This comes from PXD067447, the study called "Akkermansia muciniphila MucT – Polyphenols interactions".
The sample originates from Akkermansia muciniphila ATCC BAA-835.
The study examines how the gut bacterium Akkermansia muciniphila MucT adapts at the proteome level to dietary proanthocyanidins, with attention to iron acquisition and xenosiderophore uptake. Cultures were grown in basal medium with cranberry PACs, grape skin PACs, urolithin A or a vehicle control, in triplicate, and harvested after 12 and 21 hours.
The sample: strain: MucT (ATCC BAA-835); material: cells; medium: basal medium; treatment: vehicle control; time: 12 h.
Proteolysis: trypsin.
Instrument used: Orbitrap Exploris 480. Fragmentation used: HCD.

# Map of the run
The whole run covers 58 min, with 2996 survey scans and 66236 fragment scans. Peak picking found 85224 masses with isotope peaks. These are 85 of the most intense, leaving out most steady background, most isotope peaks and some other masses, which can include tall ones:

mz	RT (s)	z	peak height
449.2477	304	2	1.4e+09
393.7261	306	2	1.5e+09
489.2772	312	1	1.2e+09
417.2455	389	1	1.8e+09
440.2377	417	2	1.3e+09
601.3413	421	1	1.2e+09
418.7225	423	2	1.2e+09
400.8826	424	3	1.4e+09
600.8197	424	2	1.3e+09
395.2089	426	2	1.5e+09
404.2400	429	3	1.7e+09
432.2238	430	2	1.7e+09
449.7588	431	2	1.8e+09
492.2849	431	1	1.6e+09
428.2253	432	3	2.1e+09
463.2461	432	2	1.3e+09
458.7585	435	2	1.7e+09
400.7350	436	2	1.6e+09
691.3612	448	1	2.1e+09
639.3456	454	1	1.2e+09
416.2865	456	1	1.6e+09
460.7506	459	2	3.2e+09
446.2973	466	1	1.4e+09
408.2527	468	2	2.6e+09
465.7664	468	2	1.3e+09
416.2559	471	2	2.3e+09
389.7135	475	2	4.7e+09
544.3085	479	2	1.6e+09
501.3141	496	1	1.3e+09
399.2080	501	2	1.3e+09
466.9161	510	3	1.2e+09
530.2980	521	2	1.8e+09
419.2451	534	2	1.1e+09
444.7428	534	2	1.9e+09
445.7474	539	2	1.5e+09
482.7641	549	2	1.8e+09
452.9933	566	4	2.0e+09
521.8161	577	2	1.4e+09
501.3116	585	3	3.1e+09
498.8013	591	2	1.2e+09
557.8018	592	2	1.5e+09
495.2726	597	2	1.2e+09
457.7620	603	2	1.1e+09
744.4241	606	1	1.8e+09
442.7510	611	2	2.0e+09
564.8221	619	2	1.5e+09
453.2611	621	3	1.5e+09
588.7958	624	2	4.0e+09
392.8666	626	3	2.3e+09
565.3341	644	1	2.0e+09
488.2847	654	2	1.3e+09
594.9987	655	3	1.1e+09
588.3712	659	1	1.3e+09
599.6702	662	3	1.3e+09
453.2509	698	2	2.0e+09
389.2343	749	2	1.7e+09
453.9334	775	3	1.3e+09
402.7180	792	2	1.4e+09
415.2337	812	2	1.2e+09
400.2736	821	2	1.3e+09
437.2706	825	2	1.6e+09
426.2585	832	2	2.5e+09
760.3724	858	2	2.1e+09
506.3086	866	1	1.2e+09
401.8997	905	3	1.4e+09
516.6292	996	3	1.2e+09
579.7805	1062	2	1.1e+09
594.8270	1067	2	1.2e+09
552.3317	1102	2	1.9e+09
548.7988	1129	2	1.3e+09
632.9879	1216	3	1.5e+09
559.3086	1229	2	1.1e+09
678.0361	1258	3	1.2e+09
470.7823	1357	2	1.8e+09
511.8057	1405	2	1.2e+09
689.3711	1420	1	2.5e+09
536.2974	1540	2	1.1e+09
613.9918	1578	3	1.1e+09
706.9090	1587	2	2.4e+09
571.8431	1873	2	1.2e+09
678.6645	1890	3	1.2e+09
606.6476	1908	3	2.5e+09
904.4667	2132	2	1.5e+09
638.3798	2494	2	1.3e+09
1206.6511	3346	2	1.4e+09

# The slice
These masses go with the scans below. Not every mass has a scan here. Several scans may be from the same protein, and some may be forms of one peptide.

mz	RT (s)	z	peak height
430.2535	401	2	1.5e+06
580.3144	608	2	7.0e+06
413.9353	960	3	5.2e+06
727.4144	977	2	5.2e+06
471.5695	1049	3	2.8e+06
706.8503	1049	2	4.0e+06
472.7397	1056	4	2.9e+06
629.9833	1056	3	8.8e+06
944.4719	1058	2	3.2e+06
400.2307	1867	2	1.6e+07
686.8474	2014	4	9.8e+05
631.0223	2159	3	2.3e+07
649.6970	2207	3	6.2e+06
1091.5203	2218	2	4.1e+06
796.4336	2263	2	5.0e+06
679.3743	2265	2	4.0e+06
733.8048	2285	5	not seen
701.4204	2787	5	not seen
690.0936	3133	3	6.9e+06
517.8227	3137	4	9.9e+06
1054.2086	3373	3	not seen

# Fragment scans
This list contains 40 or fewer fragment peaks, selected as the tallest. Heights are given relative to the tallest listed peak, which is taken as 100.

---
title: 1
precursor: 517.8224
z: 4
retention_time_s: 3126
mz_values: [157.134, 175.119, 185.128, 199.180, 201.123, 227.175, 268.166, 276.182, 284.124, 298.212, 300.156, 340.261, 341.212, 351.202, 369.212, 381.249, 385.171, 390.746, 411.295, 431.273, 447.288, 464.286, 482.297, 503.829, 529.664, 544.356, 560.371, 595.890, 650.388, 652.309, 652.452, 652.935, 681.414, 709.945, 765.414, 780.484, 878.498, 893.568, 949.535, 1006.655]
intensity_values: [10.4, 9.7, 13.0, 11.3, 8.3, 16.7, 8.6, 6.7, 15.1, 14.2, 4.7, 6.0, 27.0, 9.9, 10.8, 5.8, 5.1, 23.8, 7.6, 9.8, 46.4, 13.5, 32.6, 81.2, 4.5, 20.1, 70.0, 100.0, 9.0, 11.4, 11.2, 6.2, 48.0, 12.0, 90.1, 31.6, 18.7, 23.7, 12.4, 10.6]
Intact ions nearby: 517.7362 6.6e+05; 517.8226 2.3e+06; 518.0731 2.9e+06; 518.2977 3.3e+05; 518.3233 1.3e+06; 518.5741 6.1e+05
Peak assignments:
  175.119 y1 +R
  431.273 y3 +QK
  544.356 y4 +L
  681.414 y5 +H
  341.212 y5++
  780.484 y6 +V
  390.746 y6++
  893.568 y7 +L
  447.288 y7++
  1006.655 y8 +L
  503.829 y8++
  560.371 y9++ +L
  595.890 y10++ +A
  709.945 y12++ +DI
  529.664 y14+++ +PA
  268.166 b3 +IPG
  381.249 b4 +I
  482.297 b5 +T
  650.388 b7 +PA
  765.414 b8 +D
  878.498 b9 +I
  949.535 b10 +A
  464.286 b5-H2O
  157.134 IA-CO internal
  185.128 IA internal
  199.180 LL-CO internal
  227.175 LL internal
  284.124 PAD internal
  298.212 IAL internal
  300.156 ADI internal
  340.261 LLL internal
  369.212 PGIT internal
  385.171 TPAD internal
  411.295 IALL internal
Best candidate: IPGITPADIALLLVHLQKR
Chance of being right: 95%
Protein: tRNA uridine 5-carboxymethylaminomethyl modification enzyme MnmG (mnmG, B2UQB0)

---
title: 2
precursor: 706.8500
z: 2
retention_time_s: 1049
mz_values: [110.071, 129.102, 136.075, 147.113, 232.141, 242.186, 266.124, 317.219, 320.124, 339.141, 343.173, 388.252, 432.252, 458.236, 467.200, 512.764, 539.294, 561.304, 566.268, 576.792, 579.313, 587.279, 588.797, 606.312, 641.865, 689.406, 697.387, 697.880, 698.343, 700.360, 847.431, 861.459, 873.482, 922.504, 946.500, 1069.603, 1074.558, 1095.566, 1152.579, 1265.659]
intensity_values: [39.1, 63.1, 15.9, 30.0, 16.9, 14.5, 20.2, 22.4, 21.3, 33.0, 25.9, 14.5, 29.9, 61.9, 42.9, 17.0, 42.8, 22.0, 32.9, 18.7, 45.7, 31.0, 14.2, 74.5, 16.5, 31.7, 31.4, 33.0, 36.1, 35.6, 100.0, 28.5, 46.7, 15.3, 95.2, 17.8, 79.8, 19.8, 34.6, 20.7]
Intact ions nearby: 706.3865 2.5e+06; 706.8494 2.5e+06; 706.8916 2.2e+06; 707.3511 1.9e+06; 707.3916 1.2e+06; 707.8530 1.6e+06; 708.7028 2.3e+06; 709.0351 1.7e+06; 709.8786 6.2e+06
Peak assignments:
  232.141 y2 +GR
  458.236 y4 +PE
  587.279 y5 +E
  700.360 y6 +L
  847.431 y7 +F
  946.500 y8 +V
  1074.558 y9 +Q
  606.312 y10++ +H
  339.141 b3 +NSH
  467.200 b4 +Q
  566.268 b5 +V
  343.173 y3-H2O
  698.343 parent-NH3++
  266.124 HQ internal
  110.071 imm. H
Best candidate: NSHQVFLEPEGR
Chance of being right: 99%
Protein: tRNA uridine 5-carboxymethylaminomethyl modification enzyme MnmG (mnmG, B2UQB0)
Probably co-isolated: EGRPVPPQYAGLK, 2+, precursor 706.39. Ions: y1 147.113, y3 317.219, b5 539.294, b8 861.459, y8 873.482, y10 1069.603, b11 1152.579, b12 1265.659

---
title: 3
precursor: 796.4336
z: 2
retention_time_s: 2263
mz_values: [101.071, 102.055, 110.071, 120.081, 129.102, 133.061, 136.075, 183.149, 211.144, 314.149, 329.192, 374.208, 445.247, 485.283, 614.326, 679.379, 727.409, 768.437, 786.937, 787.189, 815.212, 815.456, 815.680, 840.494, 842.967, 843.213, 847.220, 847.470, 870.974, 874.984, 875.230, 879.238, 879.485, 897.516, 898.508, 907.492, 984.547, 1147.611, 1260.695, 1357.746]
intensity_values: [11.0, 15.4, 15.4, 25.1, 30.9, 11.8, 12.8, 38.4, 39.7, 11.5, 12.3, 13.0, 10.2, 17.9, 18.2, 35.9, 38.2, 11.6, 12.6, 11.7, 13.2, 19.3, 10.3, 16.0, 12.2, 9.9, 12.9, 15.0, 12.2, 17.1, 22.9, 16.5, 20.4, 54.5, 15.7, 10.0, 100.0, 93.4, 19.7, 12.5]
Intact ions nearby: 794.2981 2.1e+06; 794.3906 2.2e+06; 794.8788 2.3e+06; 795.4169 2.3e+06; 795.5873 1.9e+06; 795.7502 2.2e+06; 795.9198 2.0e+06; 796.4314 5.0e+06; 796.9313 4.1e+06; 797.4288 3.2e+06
Peak assignments:
  329.192 y3 +GPR
  485.283 y5 +GV
  614.326 y6 +E
  727.409 y7 +I
  840.494 y8 +I
  897.516 y9 +G
  984.547 y10 +S
  1147.611 y11 +Y
  1260.695 y12 +L
  1357.746 y13 +P
  679.379 y13++
  445.247 b4
  314.149 b3-H2O
  183.149 PL-CO internal
  211.144 PL internal
  374.208 PLY internal
  102.055 imm. E
  120.081 imm. F
  136.075 imm. Y
Best candidate: FSPLYSGIIEGVGPR
Chance of being right: 90%
Protein: tRNA uridine 5-carboxymethylaminomethyl modification enzyme MnmG (mnmG, B2UQB0)

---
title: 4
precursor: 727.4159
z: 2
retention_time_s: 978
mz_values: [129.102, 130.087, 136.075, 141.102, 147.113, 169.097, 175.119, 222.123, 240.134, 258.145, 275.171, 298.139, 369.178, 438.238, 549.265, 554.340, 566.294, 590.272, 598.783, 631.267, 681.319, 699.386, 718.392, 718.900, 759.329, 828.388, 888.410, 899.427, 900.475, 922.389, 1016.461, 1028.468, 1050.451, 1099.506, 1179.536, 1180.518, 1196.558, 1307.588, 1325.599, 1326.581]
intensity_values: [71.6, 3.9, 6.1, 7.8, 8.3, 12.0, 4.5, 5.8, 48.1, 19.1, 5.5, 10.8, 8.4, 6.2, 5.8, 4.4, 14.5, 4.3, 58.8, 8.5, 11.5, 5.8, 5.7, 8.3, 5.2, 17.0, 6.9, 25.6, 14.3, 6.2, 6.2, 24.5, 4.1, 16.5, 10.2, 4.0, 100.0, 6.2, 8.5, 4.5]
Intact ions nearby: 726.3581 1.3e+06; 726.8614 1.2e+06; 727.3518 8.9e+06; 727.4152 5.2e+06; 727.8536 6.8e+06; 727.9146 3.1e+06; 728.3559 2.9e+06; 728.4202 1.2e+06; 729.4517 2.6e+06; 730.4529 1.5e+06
Peak assignments:
  175.119 y1 +R
  900.475 y9
  554.340 b5
  718.900 parent-NH3++
Best candidate: LGNIRPATIGQASR
Chance of being right: 60%
Protein: tRNA uridine 5-carboxymethylaminomethyl modification enzyme MnmG (mnmG, B2UQB0), if the peptide is right
Probably co-isolated: KEPAEAFDQYQK, 2+, precursor 727.36. Ions: y1 147.113, b2 258.145, y2 275.171, y3 438.238, y4 566.294, y5 681.319, y6 828.388, b8 888.410, y7 899.427, y8 1028.468, y9 1099.506, b10 1179.536, y10 1196.558, b11 1307.588, y11 1325.599

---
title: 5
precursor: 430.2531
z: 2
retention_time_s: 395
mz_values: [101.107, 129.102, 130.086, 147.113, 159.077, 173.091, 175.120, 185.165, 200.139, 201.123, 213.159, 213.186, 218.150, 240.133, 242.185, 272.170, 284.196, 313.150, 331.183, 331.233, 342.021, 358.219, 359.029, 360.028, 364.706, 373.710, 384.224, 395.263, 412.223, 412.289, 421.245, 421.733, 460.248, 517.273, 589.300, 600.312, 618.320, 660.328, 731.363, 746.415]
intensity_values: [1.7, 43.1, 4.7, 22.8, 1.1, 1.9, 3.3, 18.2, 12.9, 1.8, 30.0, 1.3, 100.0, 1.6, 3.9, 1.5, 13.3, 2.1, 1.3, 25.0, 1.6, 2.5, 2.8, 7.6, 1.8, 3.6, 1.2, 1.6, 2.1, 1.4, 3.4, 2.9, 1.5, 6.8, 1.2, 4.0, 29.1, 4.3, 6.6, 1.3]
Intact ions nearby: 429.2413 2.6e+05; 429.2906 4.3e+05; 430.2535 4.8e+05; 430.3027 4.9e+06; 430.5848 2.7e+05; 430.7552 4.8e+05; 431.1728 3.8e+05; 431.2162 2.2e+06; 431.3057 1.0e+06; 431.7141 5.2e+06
Peak assignments:
  175.120 y1 +R
  272.170 y2 +P
  460.248 y4 +TS
  517.273 y5 +G
  618.320 y6 +T
  746.415 y7 +K
  373.710 y7++
  242.185 b2 +LK
  600.312 y6-H2O
  364.706 y7-H2O++
  421.245 parent-H2O++
  101.107 imm. K
Best candidate: LKTGTSPR
Chance of being right: 98%
Protein: tRNA uridine 5-carboxymethylaminomethyl modification enzyme MnmG (mnmG, B2UQB0)

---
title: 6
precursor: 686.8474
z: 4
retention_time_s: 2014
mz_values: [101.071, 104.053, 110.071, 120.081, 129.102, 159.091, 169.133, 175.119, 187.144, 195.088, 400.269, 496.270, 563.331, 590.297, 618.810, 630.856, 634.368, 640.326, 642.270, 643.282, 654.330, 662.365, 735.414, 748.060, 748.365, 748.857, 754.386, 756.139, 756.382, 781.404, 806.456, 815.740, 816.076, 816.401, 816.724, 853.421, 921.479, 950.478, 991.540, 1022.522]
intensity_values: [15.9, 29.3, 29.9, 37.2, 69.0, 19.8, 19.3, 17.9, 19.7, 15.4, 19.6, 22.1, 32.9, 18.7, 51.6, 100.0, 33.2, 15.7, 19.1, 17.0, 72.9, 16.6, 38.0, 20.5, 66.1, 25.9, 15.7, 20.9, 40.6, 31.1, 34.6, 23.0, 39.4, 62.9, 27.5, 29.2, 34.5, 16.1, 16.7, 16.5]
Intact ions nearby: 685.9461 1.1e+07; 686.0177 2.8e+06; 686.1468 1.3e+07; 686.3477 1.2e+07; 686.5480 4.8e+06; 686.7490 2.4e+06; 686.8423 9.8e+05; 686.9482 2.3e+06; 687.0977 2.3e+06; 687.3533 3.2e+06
Peak assignments:
  175.119 y1 +R
  634.368 y5
  735.414 y6 +T
  806.456 y7 +A
  921.479 y8 +D
  1022.522 y9 +T
  195.088 b2 +GH
  563.331 b5 +IVR
  991.540 b9
  496.270 b9++
  590.297 b11++ +MG
  618.810 b12++ +G
  654.330 b13++ +A
  748.365 b15++ +MG
  853.421 b17-NH3++
  101.071 imm. Q
  104.053 imm. M
  110.071 imm. H
  120.081 imm. F
Best candidate: GHIVREIDAMGGAMGLNTDATAIQFR
Chance of being right: 99%
Protein: tRNA uridine 5-carboxymethylaminomethyl modification enzyme MnmG (mnmG, B2UQB0)

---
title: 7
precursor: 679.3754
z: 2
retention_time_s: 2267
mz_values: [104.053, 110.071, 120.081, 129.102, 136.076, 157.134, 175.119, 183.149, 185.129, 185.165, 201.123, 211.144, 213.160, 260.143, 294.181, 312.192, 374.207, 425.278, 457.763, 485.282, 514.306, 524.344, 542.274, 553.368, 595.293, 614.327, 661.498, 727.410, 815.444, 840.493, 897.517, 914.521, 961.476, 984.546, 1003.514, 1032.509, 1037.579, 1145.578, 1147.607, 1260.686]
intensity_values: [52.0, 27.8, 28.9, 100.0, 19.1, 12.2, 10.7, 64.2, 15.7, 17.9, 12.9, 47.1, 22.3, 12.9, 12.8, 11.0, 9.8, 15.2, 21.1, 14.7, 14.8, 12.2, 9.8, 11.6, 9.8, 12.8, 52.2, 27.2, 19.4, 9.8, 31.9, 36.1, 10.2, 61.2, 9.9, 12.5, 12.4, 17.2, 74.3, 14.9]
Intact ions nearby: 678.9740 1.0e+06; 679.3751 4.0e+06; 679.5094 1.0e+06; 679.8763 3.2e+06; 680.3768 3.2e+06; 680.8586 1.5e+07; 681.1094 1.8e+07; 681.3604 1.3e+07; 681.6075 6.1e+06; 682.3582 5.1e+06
Relative to scan 3, this peptide measures about 234.12 Da lighter. The peaks in common include that scan's y5, y6, y7, y8, y9, y10, y11 and y12.
Peak assignments:
  175.119 y1 +R
  485.282 y5
  614.327 y6 +E
  727.410 y7 +I
  840.493 y8 +I
  897.517 y9 +G
  984.546 y10 +S
  1147.607 y11 +Y
  1260.686 y12 +L
  211.144 b2 +PL
  374.207 b3 +Y
  183.149 a2
  136.076 imm. Y
Best candidate: PLYSGIIEGVGPR
Chance of being right: 99%
Protein: tRNA uridine 5-carboxymethylaminomethyl modification enzyme MnmG (mnmG, B2UQB0)

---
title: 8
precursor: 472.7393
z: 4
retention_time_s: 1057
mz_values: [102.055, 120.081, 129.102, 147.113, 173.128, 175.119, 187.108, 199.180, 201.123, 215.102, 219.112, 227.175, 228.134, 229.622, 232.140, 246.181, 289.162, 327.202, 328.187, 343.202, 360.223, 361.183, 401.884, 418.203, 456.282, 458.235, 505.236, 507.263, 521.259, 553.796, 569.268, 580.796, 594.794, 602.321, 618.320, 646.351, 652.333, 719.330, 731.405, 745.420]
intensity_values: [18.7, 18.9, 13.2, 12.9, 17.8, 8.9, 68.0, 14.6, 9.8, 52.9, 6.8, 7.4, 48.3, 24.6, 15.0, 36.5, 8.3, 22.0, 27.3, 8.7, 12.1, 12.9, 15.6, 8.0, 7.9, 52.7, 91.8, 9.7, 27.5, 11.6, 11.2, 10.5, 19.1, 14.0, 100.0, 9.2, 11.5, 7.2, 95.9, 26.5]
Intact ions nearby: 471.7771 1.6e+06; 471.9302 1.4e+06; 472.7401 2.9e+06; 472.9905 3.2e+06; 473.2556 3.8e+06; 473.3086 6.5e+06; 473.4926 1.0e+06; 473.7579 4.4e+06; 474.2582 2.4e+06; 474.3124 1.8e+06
Peak assignments:
  175.119 y1 +R
  232.140 y2 +G
  361.183 y3 +E
  458.235 y4 +P
  229.622 y4++
  219.112 b2 +FA
  521.259 b9++
  594.794 b10++ +F
  569.268 y5-H2O
  102.055 imm. E
  120.081 imm. F
Best candidate: FAEKNSHQVFLEPEGR
Chance of being right: 90%
Protein: tRNA uridine 5-carboxymethylaminomethyl modification enzyme MnmG (mnmG, B2UQB0)

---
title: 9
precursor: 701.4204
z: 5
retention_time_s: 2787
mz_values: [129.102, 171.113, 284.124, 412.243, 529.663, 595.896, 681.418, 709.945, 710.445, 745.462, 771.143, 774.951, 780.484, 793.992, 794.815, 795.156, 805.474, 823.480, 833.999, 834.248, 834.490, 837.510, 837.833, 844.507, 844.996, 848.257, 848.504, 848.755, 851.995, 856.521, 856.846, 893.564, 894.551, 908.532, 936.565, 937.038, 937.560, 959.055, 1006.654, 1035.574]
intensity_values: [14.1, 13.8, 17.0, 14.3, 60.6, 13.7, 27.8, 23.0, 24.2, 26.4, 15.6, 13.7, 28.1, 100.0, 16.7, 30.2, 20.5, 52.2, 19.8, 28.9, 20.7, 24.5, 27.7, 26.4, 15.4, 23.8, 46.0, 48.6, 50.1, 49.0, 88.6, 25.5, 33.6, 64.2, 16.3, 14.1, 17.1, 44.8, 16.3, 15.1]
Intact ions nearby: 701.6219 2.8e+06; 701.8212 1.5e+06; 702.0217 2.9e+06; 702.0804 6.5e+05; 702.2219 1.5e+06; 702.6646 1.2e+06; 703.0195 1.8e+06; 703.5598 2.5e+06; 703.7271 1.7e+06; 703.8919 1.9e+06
Compared with scan 1, the neutral mass is about 1434.81 Da heavier. Shared peaks include scan 1's y5, y6, y7, y8, y10++, y12++ and y14+++.
Peak assignments:
  681.418 y5
  780.484 y6 +V
  893.564 y7 +L
  1006.654 y8 +L
  595.896 y10++ +AL
  709.945 y12++ +DI
  745.462 y13++ +A
  793.992 y14++ +P
  529.663 y14+++
  844.507 y15++ +T
  771.143 y21+++
  794.815 y22+++ +A
  837.510 y23+++ +Q
  856.521 y24+++ +G
  171.113 b2 +LG
  823.480 b8
  412.243 b8++
  936.565 b9 +I
  774.951 b15++
  851.995 b17++ +PG
  908.532 b18++ +I
  959.055 b19++ +T
  805.474 b8-H2O
  284.124 PAD internal
  710.445 y12++ M+1
  795.156 y22+++ M+1
Best candidate: LGNIRPATIGQASRIPGITPADIALLLVHLQKR
Chance of being right: 99%
Protein: tRNA uridine 5-carboxymethylaminomethyl modification enzyme MnmG (mnmG, B2UQB0)

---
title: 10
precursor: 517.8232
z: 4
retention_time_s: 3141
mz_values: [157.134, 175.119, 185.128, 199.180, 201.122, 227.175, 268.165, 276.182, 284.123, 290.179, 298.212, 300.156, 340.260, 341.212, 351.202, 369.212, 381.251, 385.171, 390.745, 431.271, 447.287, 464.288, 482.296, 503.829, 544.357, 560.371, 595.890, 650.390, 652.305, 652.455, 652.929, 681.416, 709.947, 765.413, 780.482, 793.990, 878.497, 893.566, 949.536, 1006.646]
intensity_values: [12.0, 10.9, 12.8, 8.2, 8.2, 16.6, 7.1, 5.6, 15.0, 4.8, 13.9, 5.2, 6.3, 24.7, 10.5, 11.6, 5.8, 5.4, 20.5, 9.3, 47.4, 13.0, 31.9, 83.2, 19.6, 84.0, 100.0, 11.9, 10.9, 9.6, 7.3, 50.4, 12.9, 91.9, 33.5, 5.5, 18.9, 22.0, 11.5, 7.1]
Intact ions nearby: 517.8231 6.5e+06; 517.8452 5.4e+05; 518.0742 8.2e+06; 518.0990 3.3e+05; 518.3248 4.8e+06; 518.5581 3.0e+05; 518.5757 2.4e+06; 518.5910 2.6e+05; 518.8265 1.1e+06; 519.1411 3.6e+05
Same precursor as scan 1 and at about the same time. Shared peaks include scan 1's y6++, y7, y7++, y8, y8++, y9++, y10++ and y12++.
Peak assignments:
  175.119 y1 +R
  431.271 y3 +QK
  544.357 y4 +L
  681.416 y5 +H
  341.212 y5++
  780.482 y6 +V
  390.745 y6++
  893.566 y7 +L
  447.287 y7++
  1006.646 y8 +L
  503.829 y8++
  560.371 y9++ +L
  595.890 y10++ +A
  709.947 y12++ +DI
  793.990 y14++ +PA
  268.165 b3 +IPG
  381.251 b4 +I
  482.296 b5 +T
  650.390 b7 +PA
  765.413 b8 +D
  878.497 b9 +I
  949.536 b10 +A
  464.288 b5-H2O
  157.134 IA-CO internal
  185.128 IA internal
  199.180 LL-CO internal
  227.175 LL internal
  284.123 PAD internal
  298.212 IAL internal
  300.156 ADI internal
  340.260 LLL internal
  369.212 PGIT internal
  385.171 TPAD internal
Best candidate: IPGITPADIALLLVHLQKR
Chance of being right: 95%
Protein: tRNA uridine 5-carboxymethylaminomethyl modification enzyme MnmG (mnmG, B2UQB0)

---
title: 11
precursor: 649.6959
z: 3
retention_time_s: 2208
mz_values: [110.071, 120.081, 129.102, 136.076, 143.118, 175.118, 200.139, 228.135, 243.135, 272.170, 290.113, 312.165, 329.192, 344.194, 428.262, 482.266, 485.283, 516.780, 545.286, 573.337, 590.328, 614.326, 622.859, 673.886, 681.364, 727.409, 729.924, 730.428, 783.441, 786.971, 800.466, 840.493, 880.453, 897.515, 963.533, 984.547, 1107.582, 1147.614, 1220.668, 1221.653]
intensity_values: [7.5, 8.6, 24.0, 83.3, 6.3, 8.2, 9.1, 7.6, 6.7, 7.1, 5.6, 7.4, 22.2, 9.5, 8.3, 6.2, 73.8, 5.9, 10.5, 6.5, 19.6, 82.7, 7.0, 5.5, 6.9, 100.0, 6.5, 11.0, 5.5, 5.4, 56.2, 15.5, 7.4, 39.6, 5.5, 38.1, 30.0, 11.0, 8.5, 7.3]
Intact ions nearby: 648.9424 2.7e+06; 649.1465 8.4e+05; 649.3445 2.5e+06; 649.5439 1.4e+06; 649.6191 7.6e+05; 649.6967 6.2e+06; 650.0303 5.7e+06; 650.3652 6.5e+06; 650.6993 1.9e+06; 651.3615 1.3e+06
Against scan 3, the neutral mass is about 355.21 Da heavier. The peaks in common include that scan's y3, y5, y6, y7, y8, y9, y10 and y11. Moved by the same mass: scan 3's b4 to 800.466 (b7 here).
Peak assignments:
  175.118 y1 +R
  272.170 y2 +P
  329.192 y3 +G
  428.262 y4 +V
  485.283 y5 +G
  614.326 y6 +E
  727.409 y7 +I
  840.493 y8 +I
  897.515 y9 +G
  984.547 y10 +S
  1147.614 y11 +Y
  228.135 b2 +NL
  590.328 b5 +KFS
  344.194 b6++ +P
  800.466 b7 +L
  963.533 b8 +Y
  482.266 b8++
  1107.582 b10 +SG
  1220.668 b11 +I
  312.165 y3-NH3
  783.441 b7-NH3
  516.780 b9-H2O++
  545.286 b10-H2O++
  200.139 a2
  243.135 IE internal
  120.081 imm. F
  136.076 imm. Y
Best candidate: NLKFSPLYSGIIEGVGPR
Chance of being right: 99%
Protein: tRNA uridine 5-carboxymethylaminomethyl modification enzyme MnmG (mnmG, B2UQB0)

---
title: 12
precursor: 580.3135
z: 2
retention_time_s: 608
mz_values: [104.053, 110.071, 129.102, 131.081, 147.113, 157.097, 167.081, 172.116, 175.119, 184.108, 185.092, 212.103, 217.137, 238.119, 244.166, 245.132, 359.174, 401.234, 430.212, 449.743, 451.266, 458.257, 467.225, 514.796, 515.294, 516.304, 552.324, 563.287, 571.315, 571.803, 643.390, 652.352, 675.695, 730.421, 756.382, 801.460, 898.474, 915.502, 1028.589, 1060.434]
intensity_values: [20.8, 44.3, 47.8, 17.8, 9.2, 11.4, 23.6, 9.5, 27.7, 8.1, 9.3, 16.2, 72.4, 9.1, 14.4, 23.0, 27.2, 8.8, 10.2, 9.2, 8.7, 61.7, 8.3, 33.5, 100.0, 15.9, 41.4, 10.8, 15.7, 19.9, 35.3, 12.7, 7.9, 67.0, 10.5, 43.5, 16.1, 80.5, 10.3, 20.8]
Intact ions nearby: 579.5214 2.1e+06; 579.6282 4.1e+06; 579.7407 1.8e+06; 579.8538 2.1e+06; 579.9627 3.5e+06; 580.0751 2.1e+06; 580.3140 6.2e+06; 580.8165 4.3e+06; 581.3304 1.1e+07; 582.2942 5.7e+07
Peak assignments:
  175.119 y1 +R
  515.294 y5
  643.390 y6 +K
  730.421 y7 +S
  801.460 y8 +A
  401.234 y8++
  915.502 y9 +N
  458.257 y9++
  1028.589 y10 +L
  514.796 y10++
  245.132 b2 +ML
  359.174 b3 +N
  430.212 b4 +A
  898.474 y9-NH3
  449.743 y9-NH3++
  217.137 a2
  571.315 parent-H2O++
  571.803 parent-NH3++
  157.097 PS-CO internal
  167.081 PS-H2O internal
  185.092 PS internal
  104.053 imm. M
Best candidate: MLNASKGPSVR
Chance of being right: 90%
Protein: tRNA uridine 5-carboxymethylaminomethyl modification enzyme MnmG (mnmG, B2UQB0)

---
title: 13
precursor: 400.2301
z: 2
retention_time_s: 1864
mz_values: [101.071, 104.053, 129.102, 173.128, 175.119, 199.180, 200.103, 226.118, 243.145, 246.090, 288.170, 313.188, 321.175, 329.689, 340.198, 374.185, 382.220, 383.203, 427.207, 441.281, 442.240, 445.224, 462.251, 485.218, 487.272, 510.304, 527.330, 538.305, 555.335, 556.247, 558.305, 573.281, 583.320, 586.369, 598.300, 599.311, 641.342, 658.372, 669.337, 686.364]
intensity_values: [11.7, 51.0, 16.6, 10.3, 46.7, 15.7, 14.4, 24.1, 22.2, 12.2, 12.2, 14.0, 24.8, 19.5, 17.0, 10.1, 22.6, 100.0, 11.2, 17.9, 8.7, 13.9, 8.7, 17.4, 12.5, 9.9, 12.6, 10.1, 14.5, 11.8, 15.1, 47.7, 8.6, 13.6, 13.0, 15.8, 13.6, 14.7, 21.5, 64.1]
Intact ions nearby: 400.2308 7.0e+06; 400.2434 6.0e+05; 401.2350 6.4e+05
Peak assignments:
  175.119 y1 +R
  555.335 y5
  686.364 y6 +M
  538.305 b5
  669.337 y6-NH3
  104.053 imm. M
Best candidate: LMPPVSR
Chance of being right: 70%
Protein: Type I restriction enzyme endonuclease subunit (CXT95_03105, A0AAX0WK22), if the peptide is right

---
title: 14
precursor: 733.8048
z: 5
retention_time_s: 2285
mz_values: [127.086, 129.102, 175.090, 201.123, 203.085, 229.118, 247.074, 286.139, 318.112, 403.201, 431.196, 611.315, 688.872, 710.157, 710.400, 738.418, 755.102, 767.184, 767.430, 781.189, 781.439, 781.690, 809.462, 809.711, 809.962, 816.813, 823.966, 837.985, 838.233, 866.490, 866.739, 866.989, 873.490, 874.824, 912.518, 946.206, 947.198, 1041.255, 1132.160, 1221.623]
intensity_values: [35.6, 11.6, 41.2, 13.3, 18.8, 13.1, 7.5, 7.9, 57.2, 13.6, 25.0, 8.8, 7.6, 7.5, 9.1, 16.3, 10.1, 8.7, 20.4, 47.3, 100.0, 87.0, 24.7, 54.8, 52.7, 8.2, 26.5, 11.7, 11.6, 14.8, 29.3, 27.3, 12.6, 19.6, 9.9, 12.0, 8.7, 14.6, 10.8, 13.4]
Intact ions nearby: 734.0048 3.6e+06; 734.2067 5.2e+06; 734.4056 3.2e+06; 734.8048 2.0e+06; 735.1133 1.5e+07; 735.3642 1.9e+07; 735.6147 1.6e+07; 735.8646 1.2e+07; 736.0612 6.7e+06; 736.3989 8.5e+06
Peak assignments: no ion series assigned
Best candidate: no confident match

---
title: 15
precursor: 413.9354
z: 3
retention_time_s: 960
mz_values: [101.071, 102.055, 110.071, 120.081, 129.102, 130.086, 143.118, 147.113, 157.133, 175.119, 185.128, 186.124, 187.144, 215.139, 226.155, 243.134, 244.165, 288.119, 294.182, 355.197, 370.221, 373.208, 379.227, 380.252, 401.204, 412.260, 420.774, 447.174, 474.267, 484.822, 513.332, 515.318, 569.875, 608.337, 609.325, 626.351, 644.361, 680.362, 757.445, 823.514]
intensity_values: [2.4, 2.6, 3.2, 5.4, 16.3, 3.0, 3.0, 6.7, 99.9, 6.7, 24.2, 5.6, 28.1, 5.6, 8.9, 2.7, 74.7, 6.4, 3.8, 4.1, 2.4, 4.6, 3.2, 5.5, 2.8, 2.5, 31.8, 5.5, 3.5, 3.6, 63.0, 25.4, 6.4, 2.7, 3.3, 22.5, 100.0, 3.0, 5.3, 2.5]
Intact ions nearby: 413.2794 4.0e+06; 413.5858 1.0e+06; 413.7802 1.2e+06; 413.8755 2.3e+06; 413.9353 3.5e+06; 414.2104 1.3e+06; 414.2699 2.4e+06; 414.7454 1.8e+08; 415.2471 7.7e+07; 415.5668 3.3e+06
Peak assignments:
  175.119 y1 +R
  420.774 y7++
  484.822 y8++ +K
  513.332 y9++ +G
  569.875 y10++ +L
  380.252 y10+++
  215.139 b2 +TL
  823.514 y7-NH3
  412.260 y7-NH3++
  187.144 a2
  244.165 a3
Best candidate: TLGKPSLVLRR
Chance of being right: 99%
Protein: tRNA uridine 5-carboxymethylaminomethyl modification enzyme MnmG (mnmG, B2UQB0)

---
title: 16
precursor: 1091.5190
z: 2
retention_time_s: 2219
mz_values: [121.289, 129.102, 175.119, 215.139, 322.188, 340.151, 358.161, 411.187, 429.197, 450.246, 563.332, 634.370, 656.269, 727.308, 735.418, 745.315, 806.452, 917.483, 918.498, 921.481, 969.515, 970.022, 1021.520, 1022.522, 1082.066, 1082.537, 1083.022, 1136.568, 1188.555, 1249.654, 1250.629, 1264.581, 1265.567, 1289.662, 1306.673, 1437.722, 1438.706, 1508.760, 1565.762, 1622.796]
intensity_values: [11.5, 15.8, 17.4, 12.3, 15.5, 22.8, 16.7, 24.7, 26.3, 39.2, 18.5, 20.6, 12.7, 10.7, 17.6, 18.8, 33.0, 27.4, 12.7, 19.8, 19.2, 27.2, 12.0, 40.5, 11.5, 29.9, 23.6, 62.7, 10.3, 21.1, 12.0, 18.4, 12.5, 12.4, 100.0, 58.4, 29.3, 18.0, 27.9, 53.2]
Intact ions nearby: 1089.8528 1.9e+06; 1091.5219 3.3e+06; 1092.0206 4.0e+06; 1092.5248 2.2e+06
Against scan 6, this peptide measures about 562.34 Da lighter. Recurring here: scan 6's y1, y5, y6, y7, y8 and y9. Shifted by that mass: that scan's b9 to 429.197 (b4 here).
Peak assignments:
  175.119 y1 +R
  322.188 y2 +F
  450.246 y3 +Q
  563.332 y4 +I
  634.370 y5 +A
  735.418 y6 +T
  806.452 y7 +A
  921.481 y8 +D
  1022.522 y9 +T
  1136.568 y10 +N
  1249.654 y11 +L
  1306.673 y12 +G
  1437.722 y13 +M
  1508.760 y14 +A
  1565.762 y15 +G
  1622.796 y16 +G
  358.161 b3 +EID
  429.197 b4 +A
  745.315 b8
  1289.662 y12-NH3
  340.151 b3-H2O
  411.187 b4-H2O
  656.269 b7-H2O
  727.308 b8-H2O
  215.139 a2
Best candidate: EIDAMGGAMGLNTDATAIQFR
Chance of being right: 99%
Protein: tRNA uridine 5-carboxymethylaminomethyl modification enzyme MnmG (mnmG, B2UQB0)

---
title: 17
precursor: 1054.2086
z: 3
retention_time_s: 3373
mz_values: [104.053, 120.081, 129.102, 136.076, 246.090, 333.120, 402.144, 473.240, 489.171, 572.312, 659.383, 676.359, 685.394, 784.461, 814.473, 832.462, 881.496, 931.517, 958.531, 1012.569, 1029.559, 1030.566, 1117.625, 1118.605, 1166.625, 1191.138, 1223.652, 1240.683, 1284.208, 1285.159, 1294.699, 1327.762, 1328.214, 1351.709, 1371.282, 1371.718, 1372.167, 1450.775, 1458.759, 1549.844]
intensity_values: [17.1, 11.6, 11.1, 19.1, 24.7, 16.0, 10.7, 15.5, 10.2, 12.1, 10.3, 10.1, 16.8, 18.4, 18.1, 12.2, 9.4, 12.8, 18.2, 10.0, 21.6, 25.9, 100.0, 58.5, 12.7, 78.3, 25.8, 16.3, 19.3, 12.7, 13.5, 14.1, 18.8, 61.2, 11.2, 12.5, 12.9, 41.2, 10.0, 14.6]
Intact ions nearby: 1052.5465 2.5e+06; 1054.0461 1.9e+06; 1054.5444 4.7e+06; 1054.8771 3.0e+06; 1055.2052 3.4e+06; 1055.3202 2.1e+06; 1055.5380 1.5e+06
Peak assignments:
  659.383 y7
  958.531 y10 +GIE
  1029.559 y11 +A
  1166.625 y12 +H
  1223.652 y13 +G
  1294.699 y14 +A
  1351.709 y15 +G
  676.359 y15++
  1450.775 y16 +V
  1549.844 y17 +V
  881.496 y19++ +VL
  1012.569 y21++ +FD
  1117.625 y23++ +PL
  1191.138 y24++ +F
  1240.683 y25++ +V
  1284.208 y26++ +S
  246.090 b2 +MN
  333.120 b3 +S
  402.144 b4-H2O
  489.171 b5-H2O
  473.240 PLFD internal
  572.312 PLFDV internal
  685.394 PLFDVL internal
  104.053 imm. M
  120.081 imm. F
  1030.566 y11 M+1
Best candidate: MNSSSSSVFPLFDVLVVGAGHAGIEAALAASR
Chance of being right: 99%
Protein: tRNA uridine 5-carboxymethylaminomethyl modification enzyme MnmG (mnmG, B2UQB0)

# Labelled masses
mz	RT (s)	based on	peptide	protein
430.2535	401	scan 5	LKTGTSPR	mnmG
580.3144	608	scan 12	MLNASKGPSVR	mnmG
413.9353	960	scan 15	TLGKPSLVLRR	mnmG
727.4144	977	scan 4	LGNIRPATIGQASR (uncertain)	mnmG, if the peptide is right
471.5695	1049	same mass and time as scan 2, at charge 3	NSHQVFLEPEGR	mnmG
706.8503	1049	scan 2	NSHQVFLEPEGR	mnmG
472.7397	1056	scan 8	FAEKNSHQVFLEPEGR	mnmG
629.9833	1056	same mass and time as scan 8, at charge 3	FAEKNSHQVFLEPEGR	mnmG
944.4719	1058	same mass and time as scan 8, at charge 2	FAEKNSHQVFLEPEGR	mnmG
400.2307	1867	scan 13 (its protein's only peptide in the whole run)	LMPPVSR (uncertain)	Type I restriction enzyme endonuclease subunit (A0AAX0WK22), if the peptide is right (rests on one peptide)
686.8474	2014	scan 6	GHIVREIDAMGGAMGLNTDATAIQFR	mnmG
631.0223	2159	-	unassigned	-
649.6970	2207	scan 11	NLKFSPLYSGIIEGVGPR	mnmG
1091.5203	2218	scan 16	EIDAMGGAMGLNTDATAIQFR	mnmG
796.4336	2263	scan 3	FSPLYSGIIEGVGPR	mnmG
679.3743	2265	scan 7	PLYSGIIEGVGPR	mnmG
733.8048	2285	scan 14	unassigned	-
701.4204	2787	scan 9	LGNIRPATIGQASRIPGITPADIALLLVHLQKR	mnmG
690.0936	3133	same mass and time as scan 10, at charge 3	IPGITPADIALLLVHLQKR	mnmG
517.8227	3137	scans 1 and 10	IPGITPADIALLLVHLQKR	mnmG
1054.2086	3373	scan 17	MNSSSSSVFPLFDVLVVGAGHAGIEAALAASR	mnmG

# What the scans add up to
- Scans 1, 2, 3, 5, 6, 7, 8, 9, 10, 11, 12, 15, 16 and 17: 13 peptides of tRNA uridine 5-carboxymethylaminomethyl modification enzyme MnmG (mnmG, B2UQB0). These scans cover residues 1-32, 62-98, 202-209, 281-298, 310-325, 418-428 and 591-623 of its 628 residues. Scan 4 may belong here too.